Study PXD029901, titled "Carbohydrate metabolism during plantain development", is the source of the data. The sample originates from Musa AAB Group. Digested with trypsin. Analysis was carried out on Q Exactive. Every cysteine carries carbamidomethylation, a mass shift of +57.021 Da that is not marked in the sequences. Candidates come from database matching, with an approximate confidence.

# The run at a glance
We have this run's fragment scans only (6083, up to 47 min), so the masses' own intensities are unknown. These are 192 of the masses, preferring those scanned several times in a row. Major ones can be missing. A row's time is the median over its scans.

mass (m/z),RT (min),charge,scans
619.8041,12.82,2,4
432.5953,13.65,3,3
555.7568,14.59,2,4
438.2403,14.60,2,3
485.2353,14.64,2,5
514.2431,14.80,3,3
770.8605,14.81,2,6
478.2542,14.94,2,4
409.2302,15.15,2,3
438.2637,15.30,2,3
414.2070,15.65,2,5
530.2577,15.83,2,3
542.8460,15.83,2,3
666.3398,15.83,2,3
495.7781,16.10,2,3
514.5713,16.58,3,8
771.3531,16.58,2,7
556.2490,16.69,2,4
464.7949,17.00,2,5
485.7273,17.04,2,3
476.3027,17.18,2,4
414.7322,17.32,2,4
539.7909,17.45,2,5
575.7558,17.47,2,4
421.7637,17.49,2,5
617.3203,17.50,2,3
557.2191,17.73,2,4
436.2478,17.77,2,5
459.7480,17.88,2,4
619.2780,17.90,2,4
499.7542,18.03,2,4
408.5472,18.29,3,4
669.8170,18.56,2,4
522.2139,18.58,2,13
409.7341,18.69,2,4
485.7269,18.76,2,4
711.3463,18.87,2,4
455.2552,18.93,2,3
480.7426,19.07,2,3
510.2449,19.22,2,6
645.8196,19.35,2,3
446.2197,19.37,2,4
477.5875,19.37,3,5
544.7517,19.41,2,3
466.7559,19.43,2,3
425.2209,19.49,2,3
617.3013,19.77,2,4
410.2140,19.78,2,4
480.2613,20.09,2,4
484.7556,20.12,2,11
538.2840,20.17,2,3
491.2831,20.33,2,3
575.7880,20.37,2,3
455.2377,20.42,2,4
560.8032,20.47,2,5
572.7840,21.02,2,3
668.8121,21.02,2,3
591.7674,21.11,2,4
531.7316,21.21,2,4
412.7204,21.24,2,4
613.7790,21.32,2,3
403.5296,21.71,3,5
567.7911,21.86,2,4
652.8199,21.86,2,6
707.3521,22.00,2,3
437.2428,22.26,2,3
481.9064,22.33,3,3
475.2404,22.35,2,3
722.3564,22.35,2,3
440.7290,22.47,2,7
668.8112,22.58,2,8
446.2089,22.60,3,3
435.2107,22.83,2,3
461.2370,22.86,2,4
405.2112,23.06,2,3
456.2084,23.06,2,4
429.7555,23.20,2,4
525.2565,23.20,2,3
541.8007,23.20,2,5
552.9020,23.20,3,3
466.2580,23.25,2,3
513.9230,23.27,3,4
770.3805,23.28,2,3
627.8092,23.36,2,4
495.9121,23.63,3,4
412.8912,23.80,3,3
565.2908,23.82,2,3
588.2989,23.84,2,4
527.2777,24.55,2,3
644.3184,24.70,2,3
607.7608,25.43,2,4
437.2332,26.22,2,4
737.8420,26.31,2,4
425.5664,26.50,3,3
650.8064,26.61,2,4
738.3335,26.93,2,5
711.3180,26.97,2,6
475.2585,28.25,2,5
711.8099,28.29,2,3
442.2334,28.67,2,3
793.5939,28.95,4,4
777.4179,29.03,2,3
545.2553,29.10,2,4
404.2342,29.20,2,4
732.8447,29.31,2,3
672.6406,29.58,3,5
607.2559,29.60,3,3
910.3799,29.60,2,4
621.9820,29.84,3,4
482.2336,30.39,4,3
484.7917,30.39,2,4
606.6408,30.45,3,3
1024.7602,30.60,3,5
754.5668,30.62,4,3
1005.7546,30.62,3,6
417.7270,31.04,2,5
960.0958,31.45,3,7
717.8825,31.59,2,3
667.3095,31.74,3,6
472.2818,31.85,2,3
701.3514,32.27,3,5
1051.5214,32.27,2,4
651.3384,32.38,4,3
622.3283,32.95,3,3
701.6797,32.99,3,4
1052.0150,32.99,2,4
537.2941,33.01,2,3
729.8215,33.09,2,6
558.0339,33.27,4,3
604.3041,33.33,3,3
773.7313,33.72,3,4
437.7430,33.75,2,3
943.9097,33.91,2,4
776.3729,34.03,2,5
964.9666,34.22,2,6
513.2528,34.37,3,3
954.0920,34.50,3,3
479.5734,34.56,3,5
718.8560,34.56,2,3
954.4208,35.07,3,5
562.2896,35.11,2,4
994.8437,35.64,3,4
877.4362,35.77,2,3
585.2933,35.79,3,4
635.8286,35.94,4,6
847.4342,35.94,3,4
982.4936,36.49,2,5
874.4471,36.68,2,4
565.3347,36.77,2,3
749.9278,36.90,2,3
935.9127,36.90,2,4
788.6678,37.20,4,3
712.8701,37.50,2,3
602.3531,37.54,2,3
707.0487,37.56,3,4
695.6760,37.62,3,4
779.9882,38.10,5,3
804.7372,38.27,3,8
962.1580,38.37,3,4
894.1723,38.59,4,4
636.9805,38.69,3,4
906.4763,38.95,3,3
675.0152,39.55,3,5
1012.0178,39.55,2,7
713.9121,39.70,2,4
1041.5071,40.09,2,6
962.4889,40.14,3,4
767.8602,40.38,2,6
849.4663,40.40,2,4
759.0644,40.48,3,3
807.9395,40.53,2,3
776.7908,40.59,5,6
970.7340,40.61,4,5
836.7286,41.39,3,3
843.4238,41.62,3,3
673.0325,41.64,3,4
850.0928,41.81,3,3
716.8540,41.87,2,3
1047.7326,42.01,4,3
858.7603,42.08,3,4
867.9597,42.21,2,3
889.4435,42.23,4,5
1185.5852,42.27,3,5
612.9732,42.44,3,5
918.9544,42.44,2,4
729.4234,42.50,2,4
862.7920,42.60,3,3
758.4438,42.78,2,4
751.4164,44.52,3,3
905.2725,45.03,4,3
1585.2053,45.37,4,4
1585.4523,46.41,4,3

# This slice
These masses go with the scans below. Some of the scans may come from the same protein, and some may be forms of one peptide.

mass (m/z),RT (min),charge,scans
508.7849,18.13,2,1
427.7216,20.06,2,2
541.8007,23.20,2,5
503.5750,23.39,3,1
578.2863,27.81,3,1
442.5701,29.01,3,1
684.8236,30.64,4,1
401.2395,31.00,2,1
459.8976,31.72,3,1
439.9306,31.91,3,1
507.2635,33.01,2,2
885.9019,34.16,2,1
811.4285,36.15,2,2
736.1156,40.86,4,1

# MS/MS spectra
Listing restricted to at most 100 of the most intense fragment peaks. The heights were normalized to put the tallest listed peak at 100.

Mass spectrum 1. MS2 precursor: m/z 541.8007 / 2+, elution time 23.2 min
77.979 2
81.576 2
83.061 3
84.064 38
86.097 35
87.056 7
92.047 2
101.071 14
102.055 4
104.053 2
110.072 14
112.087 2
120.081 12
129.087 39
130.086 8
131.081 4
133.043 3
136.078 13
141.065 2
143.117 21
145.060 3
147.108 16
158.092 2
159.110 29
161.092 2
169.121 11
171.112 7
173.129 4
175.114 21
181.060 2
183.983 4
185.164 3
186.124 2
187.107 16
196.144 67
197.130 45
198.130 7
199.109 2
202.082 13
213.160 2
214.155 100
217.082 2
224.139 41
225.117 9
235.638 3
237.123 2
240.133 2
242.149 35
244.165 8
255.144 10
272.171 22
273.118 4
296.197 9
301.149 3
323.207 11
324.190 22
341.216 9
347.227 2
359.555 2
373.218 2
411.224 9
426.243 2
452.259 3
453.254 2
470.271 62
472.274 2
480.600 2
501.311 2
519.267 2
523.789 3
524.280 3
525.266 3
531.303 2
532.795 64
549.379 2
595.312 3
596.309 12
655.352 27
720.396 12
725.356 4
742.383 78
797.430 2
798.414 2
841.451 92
Call: QIVSNAPTPR
ID confidence: almost certain
Could also be: none close
Source protein: Tyrosinase copper-binding domain-containing protein (A0A804JMC8, Musa acuminata)
Fragment matches:
y2 272.171
y3 373.218
y4 470.271
y6 655.352
y7 742.383
y8 841.451
b2 242.149
b3 341.216
y1-NH3 158.092
y2-NH3 255.144
y4-H2O 452.259
y7-NH3 725.356
b2-H2O 224.139
b3-H2O 323.207
b3-NH3 324.190
b4-NH3 411.224
b5-H2O 524.280
b5-NH3 525.266
b6-H2O 595.312
a1 101.071
a2 214.155
precursor-H2O++ 532.795
int. PT-CO 171.112
int. IV-CO 185.164
int. VS 187.107
int. PT 199.109
int. SN 202.082
int. IV 213.160
int. SNA 273.118
int. VSN 301.149
L/I immonium 86.097
N immonium 87.056
R-NH3 immonium 112.087

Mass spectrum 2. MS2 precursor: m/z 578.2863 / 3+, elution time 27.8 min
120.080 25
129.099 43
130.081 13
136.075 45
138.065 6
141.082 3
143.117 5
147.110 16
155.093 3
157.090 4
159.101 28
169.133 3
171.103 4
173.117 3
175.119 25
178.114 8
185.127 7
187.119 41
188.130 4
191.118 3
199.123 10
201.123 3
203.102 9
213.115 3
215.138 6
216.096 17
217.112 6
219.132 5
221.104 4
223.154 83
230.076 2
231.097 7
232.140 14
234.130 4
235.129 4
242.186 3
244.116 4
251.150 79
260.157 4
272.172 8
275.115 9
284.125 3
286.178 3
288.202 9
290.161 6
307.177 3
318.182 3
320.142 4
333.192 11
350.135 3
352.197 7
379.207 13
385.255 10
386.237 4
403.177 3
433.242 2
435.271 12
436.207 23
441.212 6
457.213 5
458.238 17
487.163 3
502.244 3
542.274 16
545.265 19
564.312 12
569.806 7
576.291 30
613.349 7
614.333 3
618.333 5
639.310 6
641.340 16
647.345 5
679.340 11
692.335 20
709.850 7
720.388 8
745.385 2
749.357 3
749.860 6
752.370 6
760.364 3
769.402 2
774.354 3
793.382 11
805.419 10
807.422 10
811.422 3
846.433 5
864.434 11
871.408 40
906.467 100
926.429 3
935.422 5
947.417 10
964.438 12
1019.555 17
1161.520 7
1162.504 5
Call: LHQYVQGNNDEFIR
ID confidence: almost certain
Could also be: none close
Source protein: (wild Malaysian banana) hypothetical protein (GSMUA_86990.1, A0A8D6ZMX5, Musa acuminata)
Fragment matches:
y1 175.119
y2 288.202
y3 435.271
y4 564.312
y5 679.340
y6 793.382
y8 964.438
b2 251.150
b3 379.207
b4 542.274
b5 641.340
b6 769.402
y8-NH3 947.417
b6-NH3 752.370
a2 223.154
a5 613.349
F immonium 120.080
Y immonium 136.075

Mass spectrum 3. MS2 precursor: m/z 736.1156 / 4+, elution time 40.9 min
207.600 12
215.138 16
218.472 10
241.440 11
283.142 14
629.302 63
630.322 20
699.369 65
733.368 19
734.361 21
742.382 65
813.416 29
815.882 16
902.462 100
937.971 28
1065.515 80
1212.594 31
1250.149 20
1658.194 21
Call: RKDLADPDWLDASFVFYDENANLVK
ID confidence: about even
Could also be: none close
Source protein: Tyrosinase copper-binding domain-containing protein (A0A804JMC8, Musa acuminata), if the peptide is right
Fragment matches:
y8 902.462
y9 1065.515
y10 1212.594
b6 699.369
b14++ 815.882
b13-H2O++ 733.368

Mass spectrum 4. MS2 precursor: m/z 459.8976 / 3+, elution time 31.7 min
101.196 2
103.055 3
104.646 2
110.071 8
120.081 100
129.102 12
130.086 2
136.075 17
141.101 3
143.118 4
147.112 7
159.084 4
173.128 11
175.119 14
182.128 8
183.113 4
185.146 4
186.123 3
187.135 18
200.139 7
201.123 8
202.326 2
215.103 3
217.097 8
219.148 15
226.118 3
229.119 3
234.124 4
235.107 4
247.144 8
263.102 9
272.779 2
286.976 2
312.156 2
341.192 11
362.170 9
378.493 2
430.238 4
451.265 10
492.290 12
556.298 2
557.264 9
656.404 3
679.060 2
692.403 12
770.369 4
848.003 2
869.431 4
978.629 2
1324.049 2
Call: FDVFVNVTDHGK
ID confidence: almost certain
Could also be: none close
Source protein: Tyrosinase copper-binding domain-containing protein (A0A804JMC8, Musa acuminata)
Fragment matches:
y1 147.112
y3 341.192
y5 557.264
y7 770.369
b2 263.102
b3 362.170
y1-H2O 129.102
y1-NH3 130.086
y2-H2O 186.123
a2 235.107
int. VT-CO 173.128
int. VT-H2O 183.113
int. VT 201.123
int. DV 215.103
int. VF-CO 219.148
int. VF 247.144
H immonium 110.071
F immonium 120.081

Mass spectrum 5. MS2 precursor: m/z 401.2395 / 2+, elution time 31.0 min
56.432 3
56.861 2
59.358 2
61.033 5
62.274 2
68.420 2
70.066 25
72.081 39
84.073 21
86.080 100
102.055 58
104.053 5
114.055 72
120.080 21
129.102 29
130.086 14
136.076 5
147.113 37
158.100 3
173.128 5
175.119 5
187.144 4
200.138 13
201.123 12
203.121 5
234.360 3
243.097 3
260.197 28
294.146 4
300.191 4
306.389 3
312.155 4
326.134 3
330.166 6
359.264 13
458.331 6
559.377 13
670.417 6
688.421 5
Call: [+42.0106]-AETVVLK
ID confidence: almost certain
Could also be: none close
Source protein: (wild Malaysian banana) hypothetical protein (GSMUA_164710.1, A0A804JHR6, Musa acuminata)
Fragment matches:
y1 147.113
y2 260.197
y3 359.264
y4 458.331
y5 559.377
y6 688.421
b1 114.055
b2 243.097
y1-H2O 129.102
y1-NH3 130.086
y6-H2O 670.417
b3-H2O 326.134
int. TV-CO 173.128
int. TV 201.123
int. TVV 300.191
int. ETV-H2O 312.155
int. ETV 330.166
V immonium 72.081
E immonium 102.055

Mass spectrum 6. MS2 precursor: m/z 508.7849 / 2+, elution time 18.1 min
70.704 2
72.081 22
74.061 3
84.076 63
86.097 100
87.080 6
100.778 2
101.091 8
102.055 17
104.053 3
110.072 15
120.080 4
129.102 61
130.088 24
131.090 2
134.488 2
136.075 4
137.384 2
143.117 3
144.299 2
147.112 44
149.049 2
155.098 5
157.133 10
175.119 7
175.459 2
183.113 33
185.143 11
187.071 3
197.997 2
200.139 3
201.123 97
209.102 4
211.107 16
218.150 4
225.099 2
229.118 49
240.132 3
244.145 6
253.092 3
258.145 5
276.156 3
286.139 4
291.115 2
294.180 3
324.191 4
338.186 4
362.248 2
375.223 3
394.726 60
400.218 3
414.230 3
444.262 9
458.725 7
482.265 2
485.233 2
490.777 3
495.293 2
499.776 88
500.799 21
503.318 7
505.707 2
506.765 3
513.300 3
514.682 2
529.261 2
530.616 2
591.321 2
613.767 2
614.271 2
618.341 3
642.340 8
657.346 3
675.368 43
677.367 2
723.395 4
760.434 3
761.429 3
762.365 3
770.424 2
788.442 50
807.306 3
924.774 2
Call: EVLGDKVEK
ID confidence: almost certain
Could also be: none close
Source protein: (wild Malaysian banana) hypothetical protein (GSMUA_307000.1, A0A804KT83, Musa acuminata)
Fragment matches:
y1 147.112
y2 276.156
y3 375.223
y4 503.318
y5 618.341
y6 675.368
y6++ 338.186
y7 788.442
y7++ 394.726
y8++ 444.262
b2 229.118
b6 642.340
y1-H2O 129.102
y1-NH3 130.088
y2-H2O 258.145
y6-H2O 657.346
b2-H2O 211.107
b3-H2O 324.191
b7-H2O 723.395
a1 102.055
a2 201.123
precursor-H2O++ 499.776
int. LGD 286.139
int. GDKV 400.218
int. LGDK 414.230
V immonium 72.081
L/I immonium 86.097
y1-NH3 isotope 131.090

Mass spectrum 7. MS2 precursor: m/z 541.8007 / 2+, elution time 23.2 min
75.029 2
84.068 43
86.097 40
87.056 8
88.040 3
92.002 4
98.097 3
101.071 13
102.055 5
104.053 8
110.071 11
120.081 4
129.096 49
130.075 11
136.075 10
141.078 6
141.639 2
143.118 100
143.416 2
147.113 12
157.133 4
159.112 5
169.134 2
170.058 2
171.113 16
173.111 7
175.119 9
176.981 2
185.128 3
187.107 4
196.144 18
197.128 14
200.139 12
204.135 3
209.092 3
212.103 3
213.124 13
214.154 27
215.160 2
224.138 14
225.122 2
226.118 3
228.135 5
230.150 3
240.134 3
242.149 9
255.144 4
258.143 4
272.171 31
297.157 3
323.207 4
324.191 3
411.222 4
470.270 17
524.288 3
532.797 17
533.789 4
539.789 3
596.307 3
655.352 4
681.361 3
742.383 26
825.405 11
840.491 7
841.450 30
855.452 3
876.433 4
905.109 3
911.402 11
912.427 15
The same precursor as scan 1 and at about the same time. Recurring here: that scan's b2, y2, y4, y6, y7 and y8.
Call: QIVSNAPTPR
ID confidence: almost certain
Could also be: none close
Source protein: Tyrosinase copper-binding domain-containing protein (A0A804JMC8, Musa acuminata)
Fragment matches:
y1 175.119
y2 272.171
y4 470.270
y6 655.352
y7 742.383
y8 841.450
b2 242.149
y2-NH3 255.144
b2-H2O 224.138
b2-NH3 225.122
b3-H2O 323.207
b3-NH3 324.191
b4-NH3 411.222
b6-NH3 596.307
a1 101.071
a2 214.154
precursor-H2O++ 532.797
L/I immonium 86.097
N immonium 87.056

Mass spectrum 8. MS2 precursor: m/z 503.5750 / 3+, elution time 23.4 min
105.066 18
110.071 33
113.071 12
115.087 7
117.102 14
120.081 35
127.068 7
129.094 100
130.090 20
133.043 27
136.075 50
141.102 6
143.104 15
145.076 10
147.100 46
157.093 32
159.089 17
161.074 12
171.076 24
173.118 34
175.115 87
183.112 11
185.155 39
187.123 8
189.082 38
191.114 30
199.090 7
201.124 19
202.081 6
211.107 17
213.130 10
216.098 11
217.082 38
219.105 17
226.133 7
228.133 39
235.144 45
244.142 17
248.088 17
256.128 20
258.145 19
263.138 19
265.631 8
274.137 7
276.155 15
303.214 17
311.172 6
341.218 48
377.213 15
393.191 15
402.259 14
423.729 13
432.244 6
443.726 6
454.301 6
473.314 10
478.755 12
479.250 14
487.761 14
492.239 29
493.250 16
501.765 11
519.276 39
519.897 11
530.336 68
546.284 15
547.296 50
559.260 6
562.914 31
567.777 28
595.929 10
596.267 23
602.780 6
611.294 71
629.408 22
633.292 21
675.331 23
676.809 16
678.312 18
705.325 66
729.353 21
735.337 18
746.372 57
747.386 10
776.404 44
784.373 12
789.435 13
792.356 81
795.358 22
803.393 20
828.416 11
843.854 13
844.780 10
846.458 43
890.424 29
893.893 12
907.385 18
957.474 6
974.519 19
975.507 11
Call: VGMSCQGCVGAVKR
ID confidence: almost certain
Could also be: none close
Source protein: (wild Malaysian banana) hypothetical protein (GSMUA_164710.1, A0A804JHR6, Musa acuminata)
Fragment matches:
y2 303.214
y4 473.314
y5 530.336
y6 629.408
y7 789.435
y8 846.458
y8++ 423.729
y9 974.519
y9++ 487.761
y10++ 567.777
y11++ 611.294
y12++ 676.809
y13++ 705.325
y9-NH3++ 479.250
y10-NH3++ 559.260
y11-NH3++ 602.780
C(cam) immonium 133.043

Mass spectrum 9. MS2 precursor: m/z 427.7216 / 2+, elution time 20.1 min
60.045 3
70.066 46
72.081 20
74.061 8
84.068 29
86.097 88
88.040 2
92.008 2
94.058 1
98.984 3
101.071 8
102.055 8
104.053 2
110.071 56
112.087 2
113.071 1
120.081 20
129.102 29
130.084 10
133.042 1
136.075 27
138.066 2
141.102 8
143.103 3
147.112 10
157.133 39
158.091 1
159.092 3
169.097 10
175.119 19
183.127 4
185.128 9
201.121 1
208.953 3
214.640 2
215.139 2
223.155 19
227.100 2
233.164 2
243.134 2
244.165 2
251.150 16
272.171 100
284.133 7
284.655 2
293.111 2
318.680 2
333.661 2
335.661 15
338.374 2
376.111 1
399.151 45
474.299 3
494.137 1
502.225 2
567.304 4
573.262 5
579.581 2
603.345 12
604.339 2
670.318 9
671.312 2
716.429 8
Call: ALPADDPR
ID confidence: almost certain
Could also be: none close
Source protein: Tyrosinase copper-binding domain-containing protein (A0A804JMC8, Musa acuminata)
Fragment matches:
y1 175.119
y2 272.171
y4 502.225
y5 573.262
y6 670.318
y6++ 335.661
b2 185.128
y1-NH3 158.091
a2 157.133
int. PA-CO 141.102
int. PA 169.097
int. PADD 399.151
P immonium 70.066
L/I immonium 86.097
D immonium 88.040
R-NH3 immonium 112.087

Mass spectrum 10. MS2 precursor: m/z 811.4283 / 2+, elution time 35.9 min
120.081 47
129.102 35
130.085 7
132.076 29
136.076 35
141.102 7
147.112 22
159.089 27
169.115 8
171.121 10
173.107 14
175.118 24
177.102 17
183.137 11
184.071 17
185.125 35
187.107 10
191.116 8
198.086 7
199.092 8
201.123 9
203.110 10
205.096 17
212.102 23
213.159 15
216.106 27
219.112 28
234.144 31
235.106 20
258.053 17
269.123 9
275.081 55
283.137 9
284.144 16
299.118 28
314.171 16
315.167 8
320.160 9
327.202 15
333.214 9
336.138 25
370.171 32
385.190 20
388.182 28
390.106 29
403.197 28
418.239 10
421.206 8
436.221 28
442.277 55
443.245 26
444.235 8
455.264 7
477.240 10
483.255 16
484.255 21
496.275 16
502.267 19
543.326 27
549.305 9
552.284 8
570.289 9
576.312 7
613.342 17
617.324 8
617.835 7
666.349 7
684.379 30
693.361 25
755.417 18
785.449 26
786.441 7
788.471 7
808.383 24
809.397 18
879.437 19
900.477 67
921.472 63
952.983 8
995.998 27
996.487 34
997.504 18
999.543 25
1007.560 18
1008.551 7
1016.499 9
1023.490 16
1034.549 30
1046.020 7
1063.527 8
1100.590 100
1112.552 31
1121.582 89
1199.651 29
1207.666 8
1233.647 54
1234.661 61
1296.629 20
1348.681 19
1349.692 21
Call: ATNTLSIIDSGIGMTK
ID confidence: almost certain
Could also be: none close
Source protein: (wild Malaysian banana) hypothetical protein (GSMUA_307000.1, A0A804KT83, Musa acuminata)
Fragment matches:
y1 147.112
y4 436.221
y5 549.305
y7 693.361
y8 808.383
y9 921.472
y10 1034.549
y11 1121.582
y12 1234.661
y12++ 617.835
b4 388.182
y1-H2O 129.102
y1-NH3 130.085
y11-H2O++ 552.284
b3-H2O 269.123
b4-H2O 370.171
b5-H2O 483.255
b6-H2O 570.289
int. SGIG 315.167
int. IGMT 403.197
Apparently also in the isolation window: NCDPEGPLMLYVSK (2+), giving y2 234.144, b2 275.081, y3 333.214, b3 390.106, y4 496.275, y9 1007.560, y11 1233.647, y12 1348.681

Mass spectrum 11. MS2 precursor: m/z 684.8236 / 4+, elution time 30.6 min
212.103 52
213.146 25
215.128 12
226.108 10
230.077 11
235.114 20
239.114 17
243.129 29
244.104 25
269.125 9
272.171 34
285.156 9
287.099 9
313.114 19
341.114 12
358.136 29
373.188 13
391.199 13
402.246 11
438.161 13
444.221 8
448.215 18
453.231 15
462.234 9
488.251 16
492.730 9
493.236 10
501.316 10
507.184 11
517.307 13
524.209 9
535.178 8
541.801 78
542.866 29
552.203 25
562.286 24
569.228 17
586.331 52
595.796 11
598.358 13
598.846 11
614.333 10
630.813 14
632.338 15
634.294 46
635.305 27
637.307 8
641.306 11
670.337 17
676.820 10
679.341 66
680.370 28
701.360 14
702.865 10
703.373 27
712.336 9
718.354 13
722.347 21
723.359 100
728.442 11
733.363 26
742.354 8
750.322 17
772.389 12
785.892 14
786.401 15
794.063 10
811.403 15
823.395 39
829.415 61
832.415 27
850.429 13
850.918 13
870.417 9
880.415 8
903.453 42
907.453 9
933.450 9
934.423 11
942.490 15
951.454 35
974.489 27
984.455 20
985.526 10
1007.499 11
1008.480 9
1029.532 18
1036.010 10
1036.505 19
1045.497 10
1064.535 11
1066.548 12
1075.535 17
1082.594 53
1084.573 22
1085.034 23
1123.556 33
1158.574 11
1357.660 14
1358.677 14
Call: AGDNPNPGGGSLENVPHGPVHVWTGDR
ID confidence: highly likely
Could also be: none close
Source protein: Tyrosinase copper-binding domain-containing protein (A0A804JMC8, Musa acuminata)
Fragment matches:
y4 448.215
y5 634.294
y6 733.363
y7 870.417
y9 1066.548
y10 1123.556
y10++ 562.286
y11++ 630.813
y12 1357.660
y12++ 679.341
y12+++ 453.231
y14++ 785.892
y15++ 850.429
y19++ 1007.499
y20++ 1036.010
y21+++ 723.359
b4 358.136
b6 569.228
y12-H2O++ 670.337
y21-H2O++ 1075.535
b4-NH3 341.114
b5-NH3 438.161
b6-NH3 552.203
int. PGG 212.103
int. NPG 269.125
int. GDN 287.099
int. VWTG 444.221
y14++ isotope 786.401
y20++ isotope 1036.505
Apparently also in the isolation window: HTPGTFTNQLQTSFSEPR (3+), giving b2 239.114, y2 272.171, b6 641.306, y6 722.347, b7 742.354, y7 823.395, y8 951.454, b9 984.455, y9 1064.535

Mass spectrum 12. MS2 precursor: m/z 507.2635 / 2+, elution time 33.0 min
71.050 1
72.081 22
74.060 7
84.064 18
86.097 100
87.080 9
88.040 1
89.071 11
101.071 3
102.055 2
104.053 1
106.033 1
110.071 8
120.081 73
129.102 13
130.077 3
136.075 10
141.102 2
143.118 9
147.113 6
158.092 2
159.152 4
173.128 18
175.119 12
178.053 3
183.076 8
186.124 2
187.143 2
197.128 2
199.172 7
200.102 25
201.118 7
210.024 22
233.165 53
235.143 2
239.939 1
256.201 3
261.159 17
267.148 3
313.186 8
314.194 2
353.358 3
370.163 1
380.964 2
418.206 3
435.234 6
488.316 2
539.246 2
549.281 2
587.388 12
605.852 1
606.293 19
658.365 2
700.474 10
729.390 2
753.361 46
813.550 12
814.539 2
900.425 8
Call: LFFGNPYR
ID confidence: almost certain
Could also be: none close
Source protein: Tyrosinase copper-binding domain-containing protein (A0A804JMC8, Musa acuminata)
Fragment matches:
y1 175.119
y3 435.234
y4 549.281
y5 606.293
y6 753.361
y7 900.425
b2 261.159
y1-NH3 158.092
y3-NH3 418.206
a2 233.165
L/I immonium 86.097
F immonium 120.081
Y immonium 136.075

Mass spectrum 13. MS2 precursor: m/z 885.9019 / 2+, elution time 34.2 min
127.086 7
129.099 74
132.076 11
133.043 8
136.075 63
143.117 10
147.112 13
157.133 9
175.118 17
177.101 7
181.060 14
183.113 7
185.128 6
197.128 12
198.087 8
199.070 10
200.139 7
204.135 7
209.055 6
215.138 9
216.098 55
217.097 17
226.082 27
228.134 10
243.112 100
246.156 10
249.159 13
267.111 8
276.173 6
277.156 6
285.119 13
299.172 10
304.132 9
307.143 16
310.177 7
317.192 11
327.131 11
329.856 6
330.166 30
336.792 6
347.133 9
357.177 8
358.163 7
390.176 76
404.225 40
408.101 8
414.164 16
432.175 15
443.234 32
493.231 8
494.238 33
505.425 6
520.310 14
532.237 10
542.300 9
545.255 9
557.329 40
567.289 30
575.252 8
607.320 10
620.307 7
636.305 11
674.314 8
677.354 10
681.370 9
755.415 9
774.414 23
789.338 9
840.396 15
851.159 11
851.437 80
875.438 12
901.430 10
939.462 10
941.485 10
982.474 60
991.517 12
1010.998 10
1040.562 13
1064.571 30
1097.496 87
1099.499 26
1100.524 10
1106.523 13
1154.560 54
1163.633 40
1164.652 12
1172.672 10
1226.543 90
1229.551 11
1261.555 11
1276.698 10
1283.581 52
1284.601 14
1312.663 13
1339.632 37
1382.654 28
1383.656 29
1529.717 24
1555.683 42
Call: SQSELEDMGNLYSAAR
ID confidence: almost certain
Could also be: none close
Source protein: Tyrosinase copper-binding domain-containing protein (A0A804JMC8, Musa acuminata)
Fragment matches:
y1 175.118
y2 246.156
y3 317.192
y4 404.225
y5 567.289
y8 851.437
y9 982.474
y10 1097.496
y11 1226.543
y12 1339.632
b2 216.098
b4 432.175
b5 545.255
b2-H2O 198.087
b2-NH3 199.070
b3-H2O 285.119
b4-H2O 414.164
int. SEL 330.166
int. LED 358.163
Y immonium 136.075

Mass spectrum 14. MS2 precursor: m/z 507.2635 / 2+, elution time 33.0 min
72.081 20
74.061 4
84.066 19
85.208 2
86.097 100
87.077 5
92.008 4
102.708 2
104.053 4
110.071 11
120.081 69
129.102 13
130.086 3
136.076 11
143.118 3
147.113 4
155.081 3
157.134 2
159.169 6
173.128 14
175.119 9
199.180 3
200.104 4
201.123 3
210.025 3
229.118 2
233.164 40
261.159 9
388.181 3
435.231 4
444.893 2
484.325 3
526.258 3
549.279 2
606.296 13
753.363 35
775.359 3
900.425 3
Same precursor as scan 12 and at about the same time. Shared peaks include scan 12's b2, y1, y3, y4, y5, y6 and y7.
Call: LFFGNPYR
ID confidence: almost certain
Could also be: none close
Source protein: Tyrosinase copper-binding domain-containing protein (A0A804JMC8, Musa acuminata)
Fragment matches:
y1 175.119
y3 435.231
y4 549.279
y5 606.296
y6 753.363
y7 900.425
b2 261.159
a2 233.164
L/I immonium 86.097
F immonium 120.081
Y immonium 136.076

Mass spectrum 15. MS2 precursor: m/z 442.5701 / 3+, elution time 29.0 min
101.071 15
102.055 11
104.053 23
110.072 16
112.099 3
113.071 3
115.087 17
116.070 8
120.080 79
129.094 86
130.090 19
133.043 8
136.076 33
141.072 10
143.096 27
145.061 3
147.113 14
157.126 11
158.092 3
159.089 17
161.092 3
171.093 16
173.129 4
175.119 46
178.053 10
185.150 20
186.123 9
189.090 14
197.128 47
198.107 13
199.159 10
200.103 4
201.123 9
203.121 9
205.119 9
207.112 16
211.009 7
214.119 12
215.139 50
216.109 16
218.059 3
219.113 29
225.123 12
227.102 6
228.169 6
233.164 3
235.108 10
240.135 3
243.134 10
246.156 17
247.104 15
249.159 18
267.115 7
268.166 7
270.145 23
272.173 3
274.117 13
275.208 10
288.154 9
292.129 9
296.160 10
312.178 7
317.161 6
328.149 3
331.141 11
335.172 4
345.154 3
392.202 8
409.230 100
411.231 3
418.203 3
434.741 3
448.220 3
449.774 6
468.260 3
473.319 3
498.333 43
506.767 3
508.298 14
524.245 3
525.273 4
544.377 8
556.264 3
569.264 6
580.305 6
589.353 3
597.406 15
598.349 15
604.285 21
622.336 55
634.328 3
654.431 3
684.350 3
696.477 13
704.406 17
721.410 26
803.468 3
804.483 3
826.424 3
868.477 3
Call: ELAGSFVNVPHR
ID confidence: almost certain
Could also be: none close
Source protein: Tyrosinase copper-binding domain-containing protein (A0A804JMC8, Musa acuminata)
Fragment matches:
y1 175.119
y2 312.178
y3 409.230
y3++ 205.119
y4 508.298
y5 622.336
y6 721.410
y7 868.477
y7++ 434.741
y9++ 506.767
b2 243.134
y1-NH3 158.092
y3-NH3 392.202
b2-H2O 225.123
b3-H2O 296.160
a1 102.055
a2 215.139
int. GSF-H2O 274.117
int. GSF 292.129
int. SFVN 448.220
H immonium 110.072
F immonium 120.080

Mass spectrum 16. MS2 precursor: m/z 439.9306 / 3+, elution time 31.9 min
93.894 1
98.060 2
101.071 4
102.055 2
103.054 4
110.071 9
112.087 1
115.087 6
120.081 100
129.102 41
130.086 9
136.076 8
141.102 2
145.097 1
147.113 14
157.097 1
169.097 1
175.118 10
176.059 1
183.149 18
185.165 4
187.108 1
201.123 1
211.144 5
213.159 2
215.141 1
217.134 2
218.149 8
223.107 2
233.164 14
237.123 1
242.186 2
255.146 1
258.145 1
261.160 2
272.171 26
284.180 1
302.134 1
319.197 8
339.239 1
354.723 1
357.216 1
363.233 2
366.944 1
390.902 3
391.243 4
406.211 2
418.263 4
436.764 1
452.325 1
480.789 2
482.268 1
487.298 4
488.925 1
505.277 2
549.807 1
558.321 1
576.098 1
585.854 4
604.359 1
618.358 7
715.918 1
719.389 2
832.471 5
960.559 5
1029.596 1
Call: FPIKLDSVVTAK
ID confidence: almost certain
Could also be: none close
Source protein: Tyrosinase copper-binding domain-containing protein (A0A804JMC8, Musa acuminata)
Fragment matches:
y1 147.113
y2 218.149
y3 319.197
y4 418.263
y6 604.359
y7 719.389
y8 832.471
y9 960.559
y9++ 480.789
y11++ 585.854
y11+++ 390.902
y1-H2O 129.102
y1-NH3 130.086
y2-NH3 201.123
a2 217.134
int. SV-H2O 169.097
int. PI-CO 183.149
int. SV 187.108
int. PI 211.144
int. IK 242.186
int. DSV 302.134
int. PIK 339.239
F immonium 120.081

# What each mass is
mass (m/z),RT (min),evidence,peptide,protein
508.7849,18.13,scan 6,EVLGDKVEK,(wild Malaysian banana) hypothetical protein (A0A804KT83)
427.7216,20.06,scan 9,ALPADDPR,Tyrosinase copper-binding domain-containing protein (A0A804JMC8)
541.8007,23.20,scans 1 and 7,QIVSNAPTPR,Tyrosinase copper-binding domain-containing protein (A0A804JMC8)
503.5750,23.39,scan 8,VGMSCQGCVGAVKR,(wild Malaysian banana) hypothetical protein (A0A804JHR6)
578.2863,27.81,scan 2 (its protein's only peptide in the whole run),LHQYVQGNNDEFIR,(wild Malaysian banana) hypothetical protein (A0A8D6ZMX5) (rests on one peptide)
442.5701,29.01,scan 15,ELAGSFVNVPHR,Tyrosinase copper-binding domain-containing protein (A0A804JMC8)
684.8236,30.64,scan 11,AGDNPNPGGGSLENVPHGPVHVWTGDR,Tyrosinase copper-binding domain-containing protein (A0A804JMC8)
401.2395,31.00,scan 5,[+42.0106]-AETVVLK,(wild Malaysian banana) hypothetical protein (A0A804JHR6)
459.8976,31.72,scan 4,FDVFVNVTDHGK,Tyrosinase copper-binding domain-containing protein (A0A804JMC8)
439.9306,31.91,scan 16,FPIKLDSVVTAK,Tyrosinase copper-binding domain-containing protein (A0A804JMC8)
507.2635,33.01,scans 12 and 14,LFFGNPYR,Tyrosinase copper-binding domain-containing protein (A0A804JMC8)
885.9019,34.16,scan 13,SQSELEDMGNLYSAAR,Tyrosinase copper-binding domain-containing protein (A0A804JMC8)
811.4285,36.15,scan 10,ATNTLSIIDSGIGMTK,(wild Malaysian banana) hypothetical protein (A0A804KT83)
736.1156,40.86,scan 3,RKDLADPDWLDASFVFYDENANLVK (uncertain),"Tyrosinase copper-binding domain-containing protein (A0A804JMC8), if the peptide is right"

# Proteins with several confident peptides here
- Scans 1, 4, 7, 9, 11, 12, 13, 14, 15 and 16: 8 peptides of Tyrosinase copper-binding domain-containing protein (A0A804JMC8, Musa acuminata). These scans cover residues 154-161, 288-348, 448-459, 494-505 and 512-523 of its 578 residues. Scan 3 may belong here too.
- Scans 5 and 8: 2 peptides of (wild Malaysian banana) hypothetical protein (GSMUA_164710.1, A0A804JHR6, Musa acuminata). These scans cover residues 2-22 of its 109 residues.
- Scans 6 and 10: 2 peptides of (wild Malaysian banana) hypothetical protein (GSMUA_307000.1, A0A804KT83, Musa acuminata). These scans cover residues 73-88 and 549-557 of its 698 residues.